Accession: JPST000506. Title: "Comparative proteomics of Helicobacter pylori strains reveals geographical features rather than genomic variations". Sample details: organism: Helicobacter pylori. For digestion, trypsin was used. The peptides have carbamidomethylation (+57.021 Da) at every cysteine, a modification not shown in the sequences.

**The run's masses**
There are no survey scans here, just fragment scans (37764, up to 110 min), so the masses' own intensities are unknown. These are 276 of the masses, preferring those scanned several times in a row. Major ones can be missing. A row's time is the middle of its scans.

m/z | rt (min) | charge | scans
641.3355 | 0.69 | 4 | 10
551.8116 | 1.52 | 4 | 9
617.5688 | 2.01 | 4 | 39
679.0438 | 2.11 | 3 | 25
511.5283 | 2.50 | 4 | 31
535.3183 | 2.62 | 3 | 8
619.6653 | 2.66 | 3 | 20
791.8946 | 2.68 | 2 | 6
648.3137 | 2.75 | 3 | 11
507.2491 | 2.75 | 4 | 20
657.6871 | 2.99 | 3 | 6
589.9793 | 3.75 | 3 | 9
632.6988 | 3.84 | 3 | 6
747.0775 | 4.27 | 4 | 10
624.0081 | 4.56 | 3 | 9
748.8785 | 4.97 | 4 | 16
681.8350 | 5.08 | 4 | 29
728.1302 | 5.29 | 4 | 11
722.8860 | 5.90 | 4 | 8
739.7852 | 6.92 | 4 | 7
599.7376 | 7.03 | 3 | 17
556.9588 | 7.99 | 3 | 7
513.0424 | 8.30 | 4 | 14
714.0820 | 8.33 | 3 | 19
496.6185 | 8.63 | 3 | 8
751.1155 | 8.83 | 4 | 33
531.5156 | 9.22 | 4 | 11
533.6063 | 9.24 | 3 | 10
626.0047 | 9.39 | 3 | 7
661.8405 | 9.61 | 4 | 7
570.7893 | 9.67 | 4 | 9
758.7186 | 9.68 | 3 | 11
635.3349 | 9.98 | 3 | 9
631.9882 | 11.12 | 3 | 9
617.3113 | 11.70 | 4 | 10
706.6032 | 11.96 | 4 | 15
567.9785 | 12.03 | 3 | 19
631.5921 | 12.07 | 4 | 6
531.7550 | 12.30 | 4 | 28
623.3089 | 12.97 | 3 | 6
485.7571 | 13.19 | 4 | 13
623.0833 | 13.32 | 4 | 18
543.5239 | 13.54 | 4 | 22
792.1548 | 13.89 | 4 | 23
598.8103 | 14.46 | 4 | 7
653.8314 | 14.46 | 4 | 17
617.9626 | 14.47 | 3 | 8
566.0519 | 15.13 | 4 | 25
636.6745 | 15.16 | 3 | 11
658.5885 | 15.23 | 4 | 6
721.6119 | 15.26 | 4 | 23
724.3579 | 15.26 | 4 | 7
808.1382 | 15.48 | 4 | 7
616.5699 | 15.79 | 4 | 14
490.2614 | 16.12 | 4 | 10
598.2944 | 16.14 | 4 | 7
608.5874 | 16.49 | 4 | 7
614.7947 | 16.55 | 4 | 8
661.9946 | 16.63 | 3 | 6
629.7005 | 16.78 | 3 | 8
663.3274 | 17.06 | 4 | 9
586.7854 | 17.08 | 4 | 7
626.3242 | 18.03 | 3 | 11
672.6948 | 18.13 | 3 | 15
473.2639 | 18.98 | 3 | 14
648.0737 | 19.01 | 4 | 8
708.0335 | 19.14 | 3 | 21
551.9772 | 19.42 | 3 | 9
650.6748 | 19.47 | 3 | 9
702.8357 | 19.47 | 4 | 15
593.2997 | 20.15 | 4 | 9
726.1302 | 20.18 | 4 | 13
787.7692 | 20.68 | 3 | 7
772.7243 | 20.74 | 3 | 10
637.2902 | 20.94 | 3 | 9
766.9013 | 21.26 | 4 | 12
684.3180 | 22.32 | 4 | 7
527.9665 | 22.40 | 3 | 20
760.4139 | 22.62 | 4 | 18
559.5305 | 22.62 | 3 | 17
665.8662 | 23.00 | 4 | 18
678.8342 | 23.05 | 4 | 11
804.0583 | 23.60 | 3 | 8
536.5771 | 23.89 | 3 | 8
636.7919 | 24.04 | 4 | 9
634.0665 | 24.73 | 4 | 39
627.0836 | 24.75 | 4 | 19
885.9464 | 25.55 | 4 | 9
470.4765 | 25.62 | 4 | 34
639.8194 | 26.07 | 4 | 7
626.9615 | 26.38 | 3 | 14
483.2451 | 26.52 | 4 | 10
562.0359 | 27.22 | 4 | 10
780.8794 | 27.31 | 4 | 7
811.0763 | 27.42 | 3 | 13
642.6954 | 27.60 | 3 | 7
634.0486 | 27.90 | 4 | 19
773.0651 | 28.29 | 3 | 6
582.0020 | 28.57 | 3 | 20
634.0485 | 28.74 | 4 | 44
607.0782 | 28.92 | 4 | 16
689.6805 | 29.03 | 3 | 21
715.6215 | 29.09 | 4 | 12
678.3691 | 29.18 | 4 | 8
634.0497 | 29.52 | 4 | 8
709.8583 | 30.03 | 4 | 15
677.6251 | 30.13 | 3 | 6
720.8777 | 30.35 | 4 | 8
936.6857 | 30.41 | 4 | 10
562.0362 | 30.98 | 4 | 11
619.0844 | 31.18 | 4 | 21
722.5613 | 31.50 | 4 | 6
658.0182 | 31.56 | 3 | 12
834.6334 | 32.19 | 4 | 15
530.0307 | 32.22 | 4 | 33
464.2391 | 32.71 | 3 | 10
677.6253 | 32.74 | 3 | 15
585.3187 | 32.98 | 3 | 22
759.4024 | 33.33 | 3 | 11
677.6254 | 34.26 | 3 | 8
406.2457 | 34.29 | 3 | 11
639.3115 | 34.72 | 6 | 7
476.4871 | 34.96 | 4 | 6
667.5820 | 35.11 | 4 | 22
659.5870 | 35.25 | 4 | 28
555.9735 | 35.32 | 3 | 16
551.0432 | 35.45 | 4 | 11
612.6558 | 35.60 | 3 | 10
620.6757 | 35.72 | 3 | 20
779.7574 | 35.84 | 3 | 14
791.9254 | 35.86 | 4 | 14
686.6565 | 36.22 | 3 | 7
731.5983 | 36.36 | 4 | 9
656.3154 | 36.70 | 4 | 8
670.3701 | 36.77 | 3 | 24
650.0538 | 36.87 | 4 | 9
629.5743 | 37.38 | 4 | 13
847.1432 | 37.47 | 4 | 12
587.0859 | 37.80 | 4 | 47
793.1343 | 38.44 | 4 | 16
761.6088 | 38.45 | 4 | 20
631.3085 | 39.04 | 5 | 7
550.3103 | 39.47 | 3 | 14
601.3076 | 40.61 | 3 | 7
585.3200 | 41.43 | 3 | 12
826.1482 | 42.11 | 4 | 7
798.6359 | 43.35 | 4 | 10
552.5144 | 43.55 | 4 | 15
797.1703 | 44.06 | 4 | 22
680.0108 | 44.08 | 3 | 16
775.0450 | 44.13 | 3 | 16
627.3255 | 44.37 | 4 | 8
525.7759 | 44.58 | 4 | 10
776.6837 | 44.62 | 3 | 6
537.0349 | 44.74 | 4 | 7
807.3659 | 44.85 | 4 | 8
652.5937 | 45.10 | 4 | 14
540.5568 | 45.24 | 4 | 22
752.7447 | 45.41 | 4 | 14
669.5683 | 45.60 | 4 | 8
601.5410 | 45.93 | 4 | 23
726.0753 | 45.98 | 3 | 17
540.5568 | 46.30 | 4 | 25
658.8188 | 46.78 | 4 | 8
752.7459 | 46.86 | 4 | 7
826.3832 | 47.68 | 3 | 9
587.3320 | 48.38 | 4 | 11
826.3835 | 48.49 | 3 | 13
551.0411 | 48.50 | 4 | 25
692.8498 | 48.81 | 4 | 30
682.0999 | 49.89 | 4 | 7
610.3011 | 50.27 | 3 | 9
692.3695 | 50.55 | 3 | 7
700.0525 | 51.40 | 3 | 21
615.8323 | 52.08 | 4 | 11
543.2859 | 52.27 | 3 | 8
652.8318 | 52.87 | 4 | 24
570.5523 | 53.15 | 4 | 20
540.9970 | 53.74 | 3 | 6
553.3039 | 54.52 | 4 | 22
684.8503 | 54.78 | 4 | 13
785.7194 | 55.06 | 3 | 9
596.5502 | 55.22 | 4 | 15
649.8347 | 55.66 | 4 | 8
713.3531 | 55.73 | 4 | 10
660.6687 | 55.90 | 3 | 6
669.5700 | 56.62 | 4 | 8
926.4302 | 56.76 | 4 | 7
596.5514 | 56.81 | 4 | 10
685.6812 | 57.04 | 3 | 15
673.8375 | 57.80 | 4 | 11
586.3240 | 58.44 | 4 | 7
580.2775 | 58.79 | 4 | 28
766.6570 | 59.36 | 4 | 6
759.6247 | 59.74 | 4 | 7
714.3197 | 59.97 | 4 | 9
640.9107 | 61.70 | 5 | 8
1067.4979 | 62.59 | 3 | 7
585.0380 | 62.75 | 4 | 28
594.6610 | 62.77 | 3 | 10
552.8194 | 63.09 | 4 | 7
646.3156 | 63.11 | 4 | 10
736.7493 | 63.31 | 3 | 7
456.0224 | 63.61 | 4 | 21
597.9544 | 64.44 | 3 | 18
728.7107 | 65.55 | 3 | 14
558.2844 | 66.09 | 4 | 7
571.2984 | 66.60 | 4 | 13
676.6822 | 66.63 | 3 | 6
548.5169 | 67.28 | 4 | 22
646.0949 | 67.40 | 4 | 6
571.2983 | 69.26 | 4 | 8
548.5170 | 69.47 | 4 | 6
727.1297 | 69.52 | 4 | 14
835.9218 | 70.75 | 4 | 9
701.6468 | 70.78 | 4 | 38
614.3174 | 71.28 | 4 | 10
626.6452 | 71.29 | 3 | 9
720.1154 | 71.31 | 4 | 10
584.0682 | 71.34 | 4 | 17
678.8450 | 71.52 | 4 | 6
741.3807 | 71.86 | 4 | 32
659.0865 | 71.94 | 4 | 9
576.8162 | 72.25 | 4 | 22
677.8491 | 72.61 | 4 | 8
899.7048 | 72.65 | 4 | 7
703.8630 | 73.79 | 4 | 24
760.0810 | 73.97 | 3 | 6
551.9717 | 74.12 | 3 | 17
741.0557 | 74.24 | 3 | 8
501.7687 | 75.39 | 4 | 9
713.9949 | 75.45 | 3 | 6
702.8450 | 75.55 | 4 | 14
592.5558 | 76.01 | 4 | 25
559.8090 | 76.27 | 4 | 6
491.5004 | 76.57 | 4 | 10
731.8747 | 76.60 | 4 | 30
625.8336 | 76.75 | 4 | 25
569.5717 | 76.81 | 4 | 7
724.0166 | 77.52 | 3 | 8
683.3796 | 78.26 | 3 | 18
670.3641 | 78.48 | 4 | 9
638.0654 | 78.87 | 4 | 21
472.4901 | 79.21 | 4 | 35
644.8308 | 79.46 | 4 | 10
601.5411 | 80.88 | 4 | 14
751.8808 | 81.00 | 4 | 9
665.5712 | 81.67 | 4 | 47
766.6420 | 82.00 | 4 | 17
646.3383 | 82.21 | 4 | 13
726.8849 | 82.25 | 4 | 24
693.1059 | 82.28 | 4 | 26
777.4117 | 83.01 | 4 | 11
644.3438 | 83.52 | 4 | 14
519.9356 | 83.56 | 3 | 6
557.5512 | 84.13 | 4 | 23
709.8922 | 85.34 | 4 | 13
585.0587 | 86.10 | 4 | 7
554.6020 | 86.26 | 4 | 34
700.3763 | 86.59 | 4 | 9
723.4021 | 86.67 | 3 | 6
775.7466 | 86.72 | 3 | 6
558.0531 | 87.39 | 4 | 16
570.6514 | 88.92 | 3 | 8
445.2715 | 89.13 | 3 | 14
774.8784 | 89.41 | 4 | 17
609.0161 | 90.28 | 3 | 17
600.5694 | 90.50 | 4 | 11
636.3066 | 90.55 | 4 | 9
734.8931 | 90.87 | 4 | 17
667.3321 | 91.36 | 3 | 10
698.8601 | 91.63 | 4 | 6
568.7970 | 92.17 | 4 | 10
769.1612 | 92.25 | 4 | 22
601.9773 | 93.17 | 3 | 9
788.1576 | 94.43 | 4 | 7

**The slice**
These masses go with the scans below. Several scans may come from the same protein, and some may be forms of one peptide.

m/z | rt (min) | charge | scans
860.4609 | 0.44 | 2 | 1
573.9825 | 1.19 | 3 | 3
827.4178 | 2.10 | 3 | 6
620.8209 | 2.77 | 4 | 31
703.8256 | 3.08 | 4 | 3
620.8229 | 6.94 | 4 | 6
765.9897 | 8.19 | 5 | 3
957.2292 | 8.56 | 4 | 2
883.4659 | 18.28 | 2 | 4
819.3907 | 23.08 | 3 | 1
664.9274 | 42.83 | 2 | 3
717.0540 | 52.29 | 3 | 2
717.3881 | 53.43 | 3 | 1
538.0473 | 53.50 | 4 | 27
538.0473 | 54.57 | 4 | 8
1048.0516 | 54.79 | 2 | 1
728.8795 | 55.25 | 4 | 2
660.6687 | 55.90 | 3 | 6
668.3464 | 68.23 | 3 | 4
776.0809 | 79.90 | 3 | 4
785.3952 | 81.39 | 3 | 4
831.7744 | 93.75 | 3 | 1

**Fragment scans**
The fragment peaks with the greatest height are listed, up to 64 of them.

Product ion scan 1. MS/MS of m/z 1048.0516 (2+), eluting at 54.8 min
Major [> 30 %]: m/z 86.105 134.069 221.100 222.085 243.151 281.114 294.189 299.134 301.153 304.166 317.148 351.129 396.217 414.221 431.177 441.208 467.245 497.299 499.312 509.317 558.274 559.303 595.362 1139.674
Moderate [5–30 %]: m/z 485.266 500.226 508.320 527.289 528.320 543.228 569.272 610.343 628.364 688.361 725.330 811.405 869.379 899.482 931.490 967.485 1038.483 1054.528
Best candidate: unknown

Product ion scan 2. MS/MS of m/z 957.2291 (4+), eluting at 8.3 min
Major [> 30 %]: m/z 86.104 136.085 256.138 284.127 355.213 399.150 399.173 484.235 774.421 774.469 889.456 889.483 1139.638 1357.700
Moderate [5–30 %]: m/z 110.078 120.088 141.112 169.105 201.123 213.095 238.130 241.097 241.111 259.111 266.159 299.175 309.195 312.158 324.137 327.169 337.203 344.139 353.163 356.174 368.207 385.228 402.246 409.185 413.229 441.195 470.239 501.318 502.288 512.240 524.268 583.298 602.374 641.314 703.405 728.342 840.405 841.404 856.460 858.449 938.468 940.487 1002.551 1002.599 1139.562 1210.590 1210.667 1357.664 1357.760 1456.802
Best candidate: NGSITSVQAVYVPADDLTDPAPASVFAHLDATTVLNR (highly likely, 90%)
Protein: ATP synthase subunit beta (atpD, Q9ZK81)
Assigned peaks: 241.097 [b(3)-H2O+]; 356.174 [int FAH]; 399.150 [int PADD]; 402.246 [y(3)+]; 501.318 [y(4)+]; 641.314 [b(7)-H2O+]; 703.405 [y(6)+]; 840.405 [b(9)-H2O+]; 841.404 [b(9)-NH3+]; 856.460 [y(16)++]; 889.483 [y(8)+]; 940.487 [y(18)++]; 1002.551 [y(9)+]; 1139.638 [y(10)+]; 1210.667 [y(11)+]; 1357.700 [y(12)+]; 1456.802 [y(13)+]

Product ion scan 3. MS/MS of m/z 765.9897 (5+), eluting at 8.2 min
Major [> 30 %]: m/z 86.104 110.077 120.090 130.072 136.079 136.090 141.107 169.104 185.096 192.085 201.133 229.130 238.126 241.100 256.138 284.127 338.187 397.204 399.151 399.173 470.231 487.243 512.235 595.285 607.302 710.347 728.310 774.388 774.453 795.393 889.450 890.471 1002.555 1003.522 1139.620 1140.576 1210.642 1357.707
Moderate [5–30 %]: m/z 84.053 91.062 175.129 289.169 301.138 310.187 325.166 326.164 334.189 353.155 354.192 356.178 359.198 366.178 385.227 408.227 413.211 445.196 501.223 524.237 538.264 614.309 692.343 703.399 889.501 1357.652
The same neutral mass as scan 2, at another charge and at about the same time. Shared peaks include that scan's y(6)+, y(9)+, y(10)+, y(11)+ and y(12)+.
Best candidate: NGSITSVQAVYVPADDLTDPAPASVFAHLDATTVLNR (about even, 60%)
Protein: ATP synthase subunit beta (atpD, Q9ZK81), if the peptide is right
Assigned peaks: 385.227 [y(3)-NH3+]; 703.399 [y(6)+]; 774.453 [y(7)+]; 1002.555 [y(9)+]; 1139.620 [y(10)+]; 1210.642 [y(11)+]; 1357.707 [y(12)+]

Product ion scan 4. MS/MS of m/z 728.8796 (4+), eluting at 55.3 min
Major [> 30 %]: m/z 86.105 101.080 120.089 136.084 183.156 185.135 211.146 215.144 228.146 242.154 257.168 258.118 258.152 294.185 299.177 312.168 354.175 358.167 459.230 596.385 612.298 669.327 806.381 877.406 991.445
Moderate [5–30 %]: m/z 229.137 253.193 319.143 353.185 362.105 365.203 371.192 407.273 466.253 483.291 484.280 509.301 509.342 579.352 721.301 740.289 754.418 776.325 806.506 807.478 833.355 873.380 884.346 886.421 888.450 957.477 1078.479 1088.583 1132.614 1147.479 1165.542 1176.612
Best candidate: LAILNAPITLEDIQELSSNAGDMDLQK (about even, 60%)
Protein: DNA polymerase III subunit delta (BB406_04675, A0AAE5U7C6), if the peptide is right
Assigned peaks: 579.352 [b(6)-NH3+]; 596.385 [b(6)+]; 806.381 [y(7)+]; 806.506 [b(8)+]; 877.406 [y(8)+]; 991.445 [y(9)+]; 1078.479 [y(10)+]

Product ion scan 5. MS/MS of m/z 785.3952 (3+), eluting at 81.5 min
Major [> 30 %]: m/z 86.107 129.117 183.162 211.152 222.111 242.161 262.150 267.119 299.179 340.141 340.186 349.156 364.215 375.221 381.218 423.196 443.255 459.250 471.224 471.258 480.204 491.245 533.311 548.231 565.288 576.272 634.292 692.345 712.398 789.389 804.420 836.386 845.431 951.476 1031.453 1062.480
Best candidate: MYQGIVPIEMLQFDISNLKD (highly likely, 90%)
Protein: Lipoprotein (F7218_05150, A0A7K1P0Z7)
Assigned peaks: 267.119 [a(2)+]; 375.221 [y(3)+]; 471.258 [y(4)-H2O+]; 692.345 [b(6)+]; 789.389 [b(7)+]; 804.420 [y(7)+]; 951.476 [y(8)+]

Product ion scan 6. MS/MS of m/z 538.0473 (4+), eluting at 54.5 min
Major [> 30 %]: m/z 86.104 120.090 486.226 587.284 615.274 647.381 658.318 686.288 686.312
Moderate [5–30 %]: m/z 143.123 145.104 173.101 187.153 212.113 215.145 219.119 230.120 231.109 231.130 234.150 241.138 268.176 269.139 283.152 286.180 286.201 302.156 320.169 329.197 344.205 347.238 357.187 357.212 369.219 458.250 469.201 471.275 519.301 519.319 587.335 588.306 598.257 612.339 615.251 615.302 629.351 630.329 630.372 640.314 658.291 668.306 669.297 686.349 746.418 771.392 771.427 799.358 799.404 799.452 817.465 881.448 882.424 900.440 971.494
Best candidate: no peptide assigned

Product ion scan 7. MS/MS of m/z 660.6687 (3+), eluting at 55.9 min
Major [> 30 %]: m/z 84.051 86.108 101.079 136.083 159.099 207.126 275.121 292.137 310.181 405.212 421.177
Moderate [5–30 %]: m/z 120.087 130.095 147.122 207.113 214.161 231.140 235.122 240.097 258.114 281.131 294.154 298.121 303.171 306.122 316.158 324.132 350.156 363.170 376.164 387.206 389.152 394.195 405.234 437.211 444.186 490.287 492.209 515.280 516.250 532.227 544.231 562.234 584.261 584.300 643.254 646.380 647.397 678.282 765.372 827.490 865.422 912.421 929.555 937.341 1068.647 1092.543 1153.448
Best candidate: AYQEWYAQIYQILYK (highly likely, 90%)
Protein: TonB C-terminal domain-containing protein (EC574_07625, A0A438ZE24)
Assigned peaks: 207.113 [a(2)+]; 310.181 [y(2)+]; 363.170 [b(3)+]; 492.209 [b(4)+]; 678.282 [b(5)+]

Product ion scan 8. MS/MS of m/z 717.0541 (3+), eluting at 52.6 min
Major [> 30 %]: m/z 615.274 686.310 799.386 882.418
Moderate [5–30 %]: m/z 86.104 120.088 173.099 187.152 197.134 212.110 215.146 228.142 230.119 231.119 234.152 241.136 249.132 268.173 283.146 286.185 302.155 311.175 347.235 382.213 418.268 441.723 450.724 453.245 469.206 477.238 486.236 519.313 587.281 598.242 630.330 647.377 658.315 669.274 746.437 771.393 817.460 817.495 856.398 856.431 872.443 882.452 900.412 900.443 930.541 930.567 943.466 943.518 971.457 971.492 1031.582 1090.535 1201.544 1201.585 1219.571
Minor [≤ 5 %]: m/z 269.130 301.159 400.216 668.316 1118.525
Best candidate: REAEEAVNAFTLAVETALSK (highly likely, 90%)
Protein: a variant or close relative of DNA-binding protein HU (hup, Q9ZL08)
Assigned peaks: 347.235 [y(3)+]; 418.268 [y(4)+]; 469.206 [b(4)-NH3+]; 486.236 [b(4)+]; 519.313 [y(5)+]; 587.281 [a(5)+]; 598.242 [b(5)-NH3+]; 615.274 [b(5)+]; 658.315 [a(6)+]; 669.274 [b(6)-NH3+]; 686.310 [b(6)+]; 1201.544 [b(11)-NH3+]

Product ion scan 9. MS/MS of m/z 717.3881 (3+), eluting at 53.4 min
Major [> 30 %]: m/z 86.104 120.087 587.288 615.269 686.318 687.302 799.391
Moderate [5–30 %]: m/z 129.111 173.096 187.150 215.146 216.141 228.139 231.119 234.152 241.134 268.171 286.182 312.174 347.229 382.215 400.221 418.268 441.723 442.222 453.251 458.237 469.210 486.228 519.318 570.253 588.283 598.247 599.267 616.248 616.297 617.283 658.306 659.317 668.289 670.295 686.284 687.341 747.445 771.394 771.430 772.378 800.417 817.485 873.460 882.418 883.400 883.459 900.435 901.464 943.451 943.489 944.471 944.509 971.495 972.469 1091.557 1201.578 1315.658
Best candidate: REAEEAISAFTLAIETALSK (highly likely, 90%)
Protein: a variant or close relative of DNA-binding protein HU (hup, Q9ZL08)
Assigned peaks: 347.229 [y(3)+]; 418.268 [y(4)+]; 458.237 [a(4)+]; 469.210 [b(4)-NH3+]; 486.228 [b(4)+]; 519.318 [y(5)+]; 598.247 [b(5)-NH3+]; 615.269 [b(5)+]; 668.289 [b(6)-H2O+]; 686.318 [b(6)+]; 771.394 [a(7)+]; 799.391 [b(7)+]

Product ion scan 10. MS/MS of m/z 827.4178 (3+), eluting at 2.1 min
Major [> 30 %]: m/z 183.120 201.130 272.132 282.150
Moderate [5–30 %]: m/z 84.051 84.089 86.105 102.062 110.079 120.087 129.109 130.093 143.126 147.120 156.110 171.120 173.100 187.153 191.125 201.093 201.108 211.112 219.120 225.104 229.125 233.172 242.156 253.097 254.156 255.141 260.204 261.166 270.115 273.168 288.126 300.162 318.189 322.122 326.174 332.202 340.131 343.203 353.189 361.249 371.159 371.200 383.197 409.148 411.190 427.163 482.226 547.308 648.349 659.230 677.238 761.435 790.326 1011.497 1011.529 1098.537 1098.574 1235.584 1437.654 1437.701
Best candidate: EVAEAVAFLLSDHSSYITGETLK (highly likely, 90%)
Protein: 3-oxoacyl-[acyl-carrier-protein] reductase (fabG, A0A7K1P154)
Assigned peaks: 211.112 [b(2)-H2O+]; 282.150 [b(3)-H2O+]; 361.249 [y(3)+]; 411.190 [b(4)-H2O+]; 482.226 [b(5)-H2O+]; 547.308 [y(5)+]; 648.349 [y(6)+]; 761.435 [y(7)+]; 1011.529 [y(9)+]; 1098.574 [y(10)+]; 1437.701 [y(13)+]

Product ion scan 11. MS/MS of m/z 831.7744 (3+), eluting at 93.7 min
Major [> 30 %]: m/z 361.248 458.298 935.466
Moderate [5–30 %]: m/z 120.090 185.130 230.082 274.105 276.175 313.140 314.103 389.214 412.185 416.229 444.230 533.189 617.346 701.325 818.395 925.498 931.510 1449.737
Best candidate: VGSADLFQLLLTNSVDNTFPLTK (about even, 60%)
Protein: Cyclopropane fatty acid synthase (cfaS, A0AAW8XGQ5), if the peptide is right
Assigned peaks: 361.248 [y(3)+]; 389.214 [int LFQ]; 412.185 [b(5)-H2O+]; 458.298 [y(4)+]; 818.395 [b(8)+]; 935.466 [y(8)+]; 1449.737 [y(13)+]

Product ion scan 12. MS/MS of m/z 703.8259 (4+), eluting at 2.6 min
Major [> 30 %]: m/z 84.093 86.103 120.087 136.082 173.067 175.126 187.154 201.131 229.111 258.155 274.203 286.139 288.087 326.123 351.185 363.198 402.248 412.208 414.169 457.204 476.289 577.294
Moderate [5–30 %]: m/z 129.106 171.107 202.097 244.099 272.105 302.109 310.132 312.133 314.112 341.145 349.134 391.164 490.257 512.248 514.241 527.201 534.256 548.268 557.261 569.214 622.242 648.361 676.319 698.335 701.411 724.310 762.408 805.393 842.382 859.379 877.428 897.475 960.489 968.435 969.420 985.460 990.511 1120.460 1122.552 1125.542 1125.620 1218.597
Best candidate: GDDVAVSNFEFNPMAPMIDNATLSEK (about even, 45%); alternatively GDDVAVSNFEFNPMAPMLDNATLSEK (about even, 45%)
These differ only by I and L, which have the same mass.
Protein: Flagellar M-ring protein (fliF, A0A7K1NYT6)
Assigned peaks, taking the likeliest candidate: 288.087 [b(3)+]; 557.261 [b(6)+]; 648.361 [y(6)+]; 762.408 [y(7)+]; 877.428 [y(8)+]; 990.511 [y(9)+]; 1218.597 [y(11)+]

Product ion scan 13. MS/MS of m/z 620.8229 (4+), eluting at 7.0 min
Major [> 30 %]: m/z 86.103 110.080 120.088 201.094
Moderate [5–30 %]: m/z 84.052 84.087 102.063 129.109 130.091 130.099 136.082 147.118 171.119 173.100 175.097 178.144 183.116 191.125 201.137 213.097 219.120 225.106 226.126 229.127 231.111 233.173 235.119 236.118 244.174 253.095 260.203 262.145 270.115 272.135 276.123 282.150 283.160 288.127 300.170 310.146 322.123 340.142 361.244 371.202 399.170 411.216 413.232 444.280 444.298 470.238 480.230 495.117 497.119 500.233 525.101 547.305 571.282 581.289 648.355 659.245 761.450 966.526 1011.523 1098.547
Same neutral mass as scan 10, at another charge, but 5 min later. The peaks in common include scan 10's y(3)+, y(5)+, y(6)+, y(7)+ and y(9)+.
Best candidate: EVAEAVAFLLSDHSSYITGETLK (highly likely, 90%)
Protein: 3-oxoacyl-[acyl-carrier-protein] reductase (fabG, A0A7K1P154)
Assigned peaks: 282.150 [b(3)-H2O+]; 361.244 [y(3)+]; 500.233 [b(5)+]; 547.305 [y(5)+]; 581.289 [b(6)-H2O+]; 648.355 [y(6)+]; 761.450 [y(7)+]; 1011.523 [y(9)+]; 1098.547 [y(10)+]

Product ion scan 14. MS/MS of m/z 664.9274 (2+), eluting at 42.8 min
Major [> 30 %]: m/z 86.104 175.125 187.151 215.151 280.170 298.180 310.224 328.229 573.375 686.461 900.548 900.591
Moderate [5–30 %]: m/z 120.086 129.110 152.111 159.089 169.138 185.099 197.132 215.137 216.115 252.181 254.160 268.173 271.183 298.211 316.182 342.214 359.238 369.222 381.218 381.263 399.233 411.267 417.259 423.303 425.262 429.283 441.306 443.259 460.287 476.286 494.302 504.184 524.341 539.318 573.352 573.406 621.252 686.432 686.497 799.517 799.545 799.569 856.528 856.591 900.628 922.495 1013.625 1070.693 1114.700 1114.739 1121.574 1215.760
Best candidate: LTTITLLLTALR (almost certain, 99%)
Protein: a variant or close relative of DUF262 domain-containing protein (HG562_04340, A0AAE7TRE2)
Assigned peaks: 197.132 [b(2)-H2O+]; 215.137 [b(2)+]; 298.180 [b(3)-H2O+]; 316.182 [b(3)+]; 342.214 [y(3)-NH3+]; 359.238 [y(3)+]; 411.267 [b(4)-H2O+]; 441.306 [int ITLL]; 443.259 [y(4)-NH3+]; 460.287 [y(4)+]; 573.375 [y(5)+]; 686.461 [y(6)+]; 799.545 [y(7)+]; 900.591 [y(8)+]; 1114.739 [y(10)+]; 1215.760 [y(11)+]

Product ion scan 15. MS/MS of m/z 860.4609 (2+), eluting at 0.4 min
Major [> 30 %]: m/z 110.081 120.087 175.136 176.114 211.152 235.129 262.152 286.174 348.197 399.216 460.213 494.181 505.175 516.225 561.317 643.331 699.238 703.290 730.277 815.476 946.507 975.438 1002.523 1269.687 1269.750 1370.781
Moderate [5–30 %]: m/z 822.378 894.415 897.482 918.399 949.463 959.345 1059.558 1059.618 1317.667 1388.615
Best candidate: AMFTPLIMQAQLSLR (highly likely, 90%)
Protein: MCE family protein (F7218_03135, A0A7K1P076)
Assigned peaks: 643.331 [b(6)-H2O+]; 815.476 [y(7)+]; 946.507 [y(8)+]; 1059.618 [y(9)+]; 1269.750 [y(11)+]; 1370.781 [y(12)+]

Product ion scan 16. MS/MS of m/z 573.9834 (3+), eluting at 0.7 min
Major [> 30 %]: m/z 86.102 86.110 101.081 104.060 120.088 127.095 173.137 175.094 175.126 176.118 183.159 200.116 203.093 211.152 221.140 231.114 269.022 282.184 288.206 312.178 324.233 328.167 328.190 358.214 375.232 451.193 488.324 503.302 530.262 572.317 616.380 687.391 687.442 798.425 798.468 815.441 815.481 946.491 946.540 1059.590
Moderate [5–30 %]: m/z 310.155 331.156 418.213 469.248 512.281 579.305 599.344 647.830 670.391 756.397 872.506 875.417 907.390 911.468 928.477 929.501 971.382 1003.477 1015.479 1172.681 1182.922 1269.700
Best candidate: AMFTPLIMQAQLSLR (almost certain, 99%)
Protein: MCE family protein (F7218_03135, A0A7K1P076)
Assigned peaks: 288.206 [y(2)+]; 358.214 [y(3)-NH3+]; 375.232 [y(3)+]; 451.193 [b(4)+]; 488.324 [y(4)+]; 599.344 [y(5)-NH3+]; 616.380 [y(5)+]; 670.391 [y(6)-NH3+]; 756.397 [b(7)-H2O+]; 815.481 [y(7)+]; 929.501 [y(8)-NH3+]; 1059.590 [y(9)+]; 1172.681 [y(10)+]

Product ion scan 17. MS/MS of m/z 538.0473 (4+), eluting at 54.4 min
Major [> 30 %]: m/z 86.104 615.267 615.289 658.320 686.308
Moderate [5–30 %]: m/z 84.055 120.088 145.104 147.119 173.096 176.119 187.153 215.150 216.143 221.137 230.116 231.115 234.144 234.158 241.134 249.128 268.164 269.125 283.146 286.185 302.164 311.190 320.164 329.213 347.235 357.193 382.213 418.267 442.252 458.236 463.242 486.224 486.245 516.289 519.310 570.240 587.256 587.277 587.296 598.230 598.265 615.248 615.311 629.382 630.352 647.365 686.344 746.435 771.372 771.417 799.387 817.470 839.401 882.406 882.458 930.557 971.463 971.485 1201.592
Best candidate: no peptide assigned

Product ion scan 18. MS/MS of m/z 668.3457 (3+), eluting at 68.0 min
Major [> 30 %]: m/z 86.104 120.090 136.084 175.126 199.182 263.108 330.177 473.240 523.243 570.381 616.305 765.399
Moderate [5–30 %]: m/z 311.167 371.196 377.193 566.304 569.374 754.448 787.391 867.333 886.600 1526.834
Best candidate: unidentified

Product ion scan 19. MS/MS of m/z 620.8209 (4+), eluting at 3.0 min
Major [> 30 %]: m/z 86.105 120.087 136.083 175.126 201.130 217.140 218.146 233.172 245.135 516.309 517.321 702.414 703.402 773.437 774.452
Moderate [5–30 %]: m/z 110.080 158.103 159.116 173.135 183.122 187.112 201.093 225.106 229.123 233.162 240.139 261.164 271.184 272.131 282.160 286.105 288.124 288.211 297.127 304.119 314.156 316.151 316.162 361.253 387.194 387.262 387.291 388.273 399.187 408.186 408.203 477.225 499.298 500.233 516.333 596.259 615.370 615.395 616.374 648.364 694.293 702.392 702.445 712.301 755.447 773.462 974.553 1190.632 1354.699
Best candidate: EVAEAVAFLLSDHSSYITGETLK (about even, 60%)
Protein: 3-oxoacyl-[acyl-carrier-protein] reductase (fabG, A0A7K1P154), if the peptide is right
Assigned peaks: 316.162 [y(6)-NH3++]; 500.233 [b(5)+]; 648.364 [y(6)+]

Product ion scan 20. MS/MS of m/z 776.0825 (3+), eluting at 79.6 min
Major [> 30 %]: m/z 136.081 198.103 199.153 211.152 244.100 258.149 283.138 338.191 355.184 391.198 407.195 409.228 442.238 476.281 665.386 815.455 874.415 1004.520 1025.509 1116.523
Best candidate: no reliable match

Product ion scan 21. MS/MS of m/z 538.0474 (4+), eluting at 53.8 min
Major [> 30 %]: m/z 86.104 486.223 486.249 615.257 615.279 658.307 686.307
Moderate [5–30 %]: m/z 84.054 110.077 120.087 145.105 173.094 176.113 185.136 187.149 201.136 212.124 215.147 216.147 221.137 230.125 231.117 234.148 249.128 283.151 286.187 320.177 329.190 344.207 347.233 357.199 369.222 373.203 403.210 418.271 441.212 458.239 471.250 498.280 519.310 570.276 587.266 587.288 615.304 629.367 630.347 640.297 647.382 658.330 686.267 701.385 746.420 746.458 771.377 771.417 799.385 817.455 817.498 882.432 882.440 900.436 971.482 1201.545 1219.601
Best candidate: not identified

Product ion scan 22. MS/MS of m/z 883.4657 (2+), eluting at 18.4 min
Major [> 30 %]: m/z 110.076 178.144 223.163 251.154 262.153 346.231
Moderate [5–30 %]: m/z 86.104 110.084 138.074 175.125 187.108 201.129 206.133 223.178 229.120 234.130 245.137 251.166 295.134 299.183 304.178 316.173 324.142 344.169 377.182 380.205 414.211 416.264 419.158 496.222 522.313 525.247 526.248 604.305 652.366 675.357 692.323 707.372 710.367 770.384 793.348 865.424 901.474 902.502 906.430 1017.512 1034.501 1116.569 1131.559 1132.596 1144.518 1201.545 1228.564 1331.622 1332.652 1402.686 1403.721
Best candidate: HILASIDDLIANLDSR (highly likely, 90%)
Protein: MCE family protein (F7218_03135, A0A7K1P076)
Assigned peaks: 251.154 [b(2)+]; 262.153 [y(2)+]; 346.231 [b(3)-H2O+]; 377.182 [y(3)+]; 522.313 [b(5)+]; 604.305 [y(5)+]; 675.357 [y(6)+]; 1131.559 [y(10)+]

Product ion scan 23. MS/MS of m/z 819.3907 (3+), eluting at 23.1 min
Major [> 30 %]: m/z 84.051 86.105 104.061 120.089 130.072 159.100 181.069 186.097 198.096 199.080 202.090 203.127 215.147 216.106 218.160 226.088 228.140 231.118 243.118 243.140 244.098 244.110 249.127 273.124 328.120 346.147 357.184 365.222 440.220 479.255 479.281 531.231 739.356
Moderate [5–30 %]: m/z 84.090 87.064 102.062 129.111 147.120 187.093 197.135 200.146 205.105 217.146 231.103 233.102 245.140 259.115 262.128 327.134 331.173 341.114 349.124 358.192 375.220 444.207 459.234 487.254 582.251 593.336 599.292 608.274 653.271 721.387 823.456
Best candidate: no reliable match

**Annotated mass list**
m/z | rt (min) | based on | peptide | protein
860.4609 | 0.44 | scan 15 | AMFTPLIMQAQLSLR | MCE family protein (A0A7K1P076)
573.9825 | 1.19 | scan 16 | AMFTPLIMQAQLSLR | MCE family protein (A0A7K1P076)
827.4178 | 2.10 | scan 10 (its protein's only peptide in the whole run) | EVAEAVAFLLSDHSSYITGETLK | fabG (rests on one peptide)
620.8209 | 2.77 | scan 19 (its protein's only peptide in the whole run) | EVAEAVAFLLSDHSSYITGETLK (uncertain) | fabG, if the peptide is right (rests on one peptide)
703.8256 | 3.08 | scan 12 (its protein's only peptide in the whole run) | GDDVAVSNFEFNPMAPMIDNATLSEK (I or L uncertain) | fliF (rests on one peptide)
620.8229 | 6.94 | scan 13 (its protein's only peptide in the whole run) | EVAEAVAFLLSDHSSYITGETLK | fabG (rests on one peptide)
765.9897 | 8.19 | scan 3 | NGSITSVQAVYVPADDLTDPAPASVFAHLDATTVLNR (uncertain) | atpD, if the peptide is right
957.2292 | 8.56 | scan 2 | NGSITSVQAVYVPADDLTDPAPASVFAHLDATTVLNR | atpD
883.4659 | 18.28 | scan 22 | HILASIDDLIANLDSR | MCE family protein (A0A7K1P076)
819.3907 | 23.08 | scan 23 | unknown | -
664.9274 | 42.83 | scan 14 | LTTITLLLTALR | a variant or close relative of DUF262 domain-containing protein (A0AAE7TRE2)
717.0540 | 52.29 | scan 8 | REAEEAVNAFTLAVETALSK | a variant or close relative of hup
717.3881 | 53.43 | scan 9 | REAEEAISAFTLAIETALSK | a variant or close relative of hup
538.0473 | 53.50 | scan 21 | unknown | -
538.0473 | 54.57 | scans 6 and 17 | unknown | -
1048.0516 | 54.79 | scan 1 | unknown | -
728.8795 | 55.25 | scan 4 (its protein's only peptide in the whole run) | LAILNAPITLEDIQELSSNAGDMDLQK (uncertain) | DNA polymerase III subunit delta (A0AAE5U7C6), if the peptide is right (rests on one peptide)
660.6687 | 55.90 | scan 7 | AYQEWYAQIYQILYK | TonB C-terminal domain-containing protein (A0A438ZE24)
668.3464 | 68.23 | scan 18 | unknown | -
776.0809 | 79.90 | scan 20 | unknown | -
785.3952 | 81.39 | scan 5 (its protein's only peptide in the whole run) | MYQGIVPIEMLQFDISNLKD | Lipoprotein (A0A7K1P0Z7) (rests on one peptide)
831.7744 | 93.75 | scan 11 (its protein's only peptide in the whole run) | VGSADLFQLLLTNSVDNTFPLTK (uncertain) | cfaS, if the peptide is right (rests on one peptide)

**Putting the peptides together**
- Scans 8 and 9: 2 peptides of DNA-binding protein HU (hup, Q9ZL08) or of its close relatives.
- Scans 15, 16 and 22: 2 peptides of MCE family protein (F7218_03135, A0A7K1P076). These scans cover residues 175-190 and 228-242 of its 271 residues.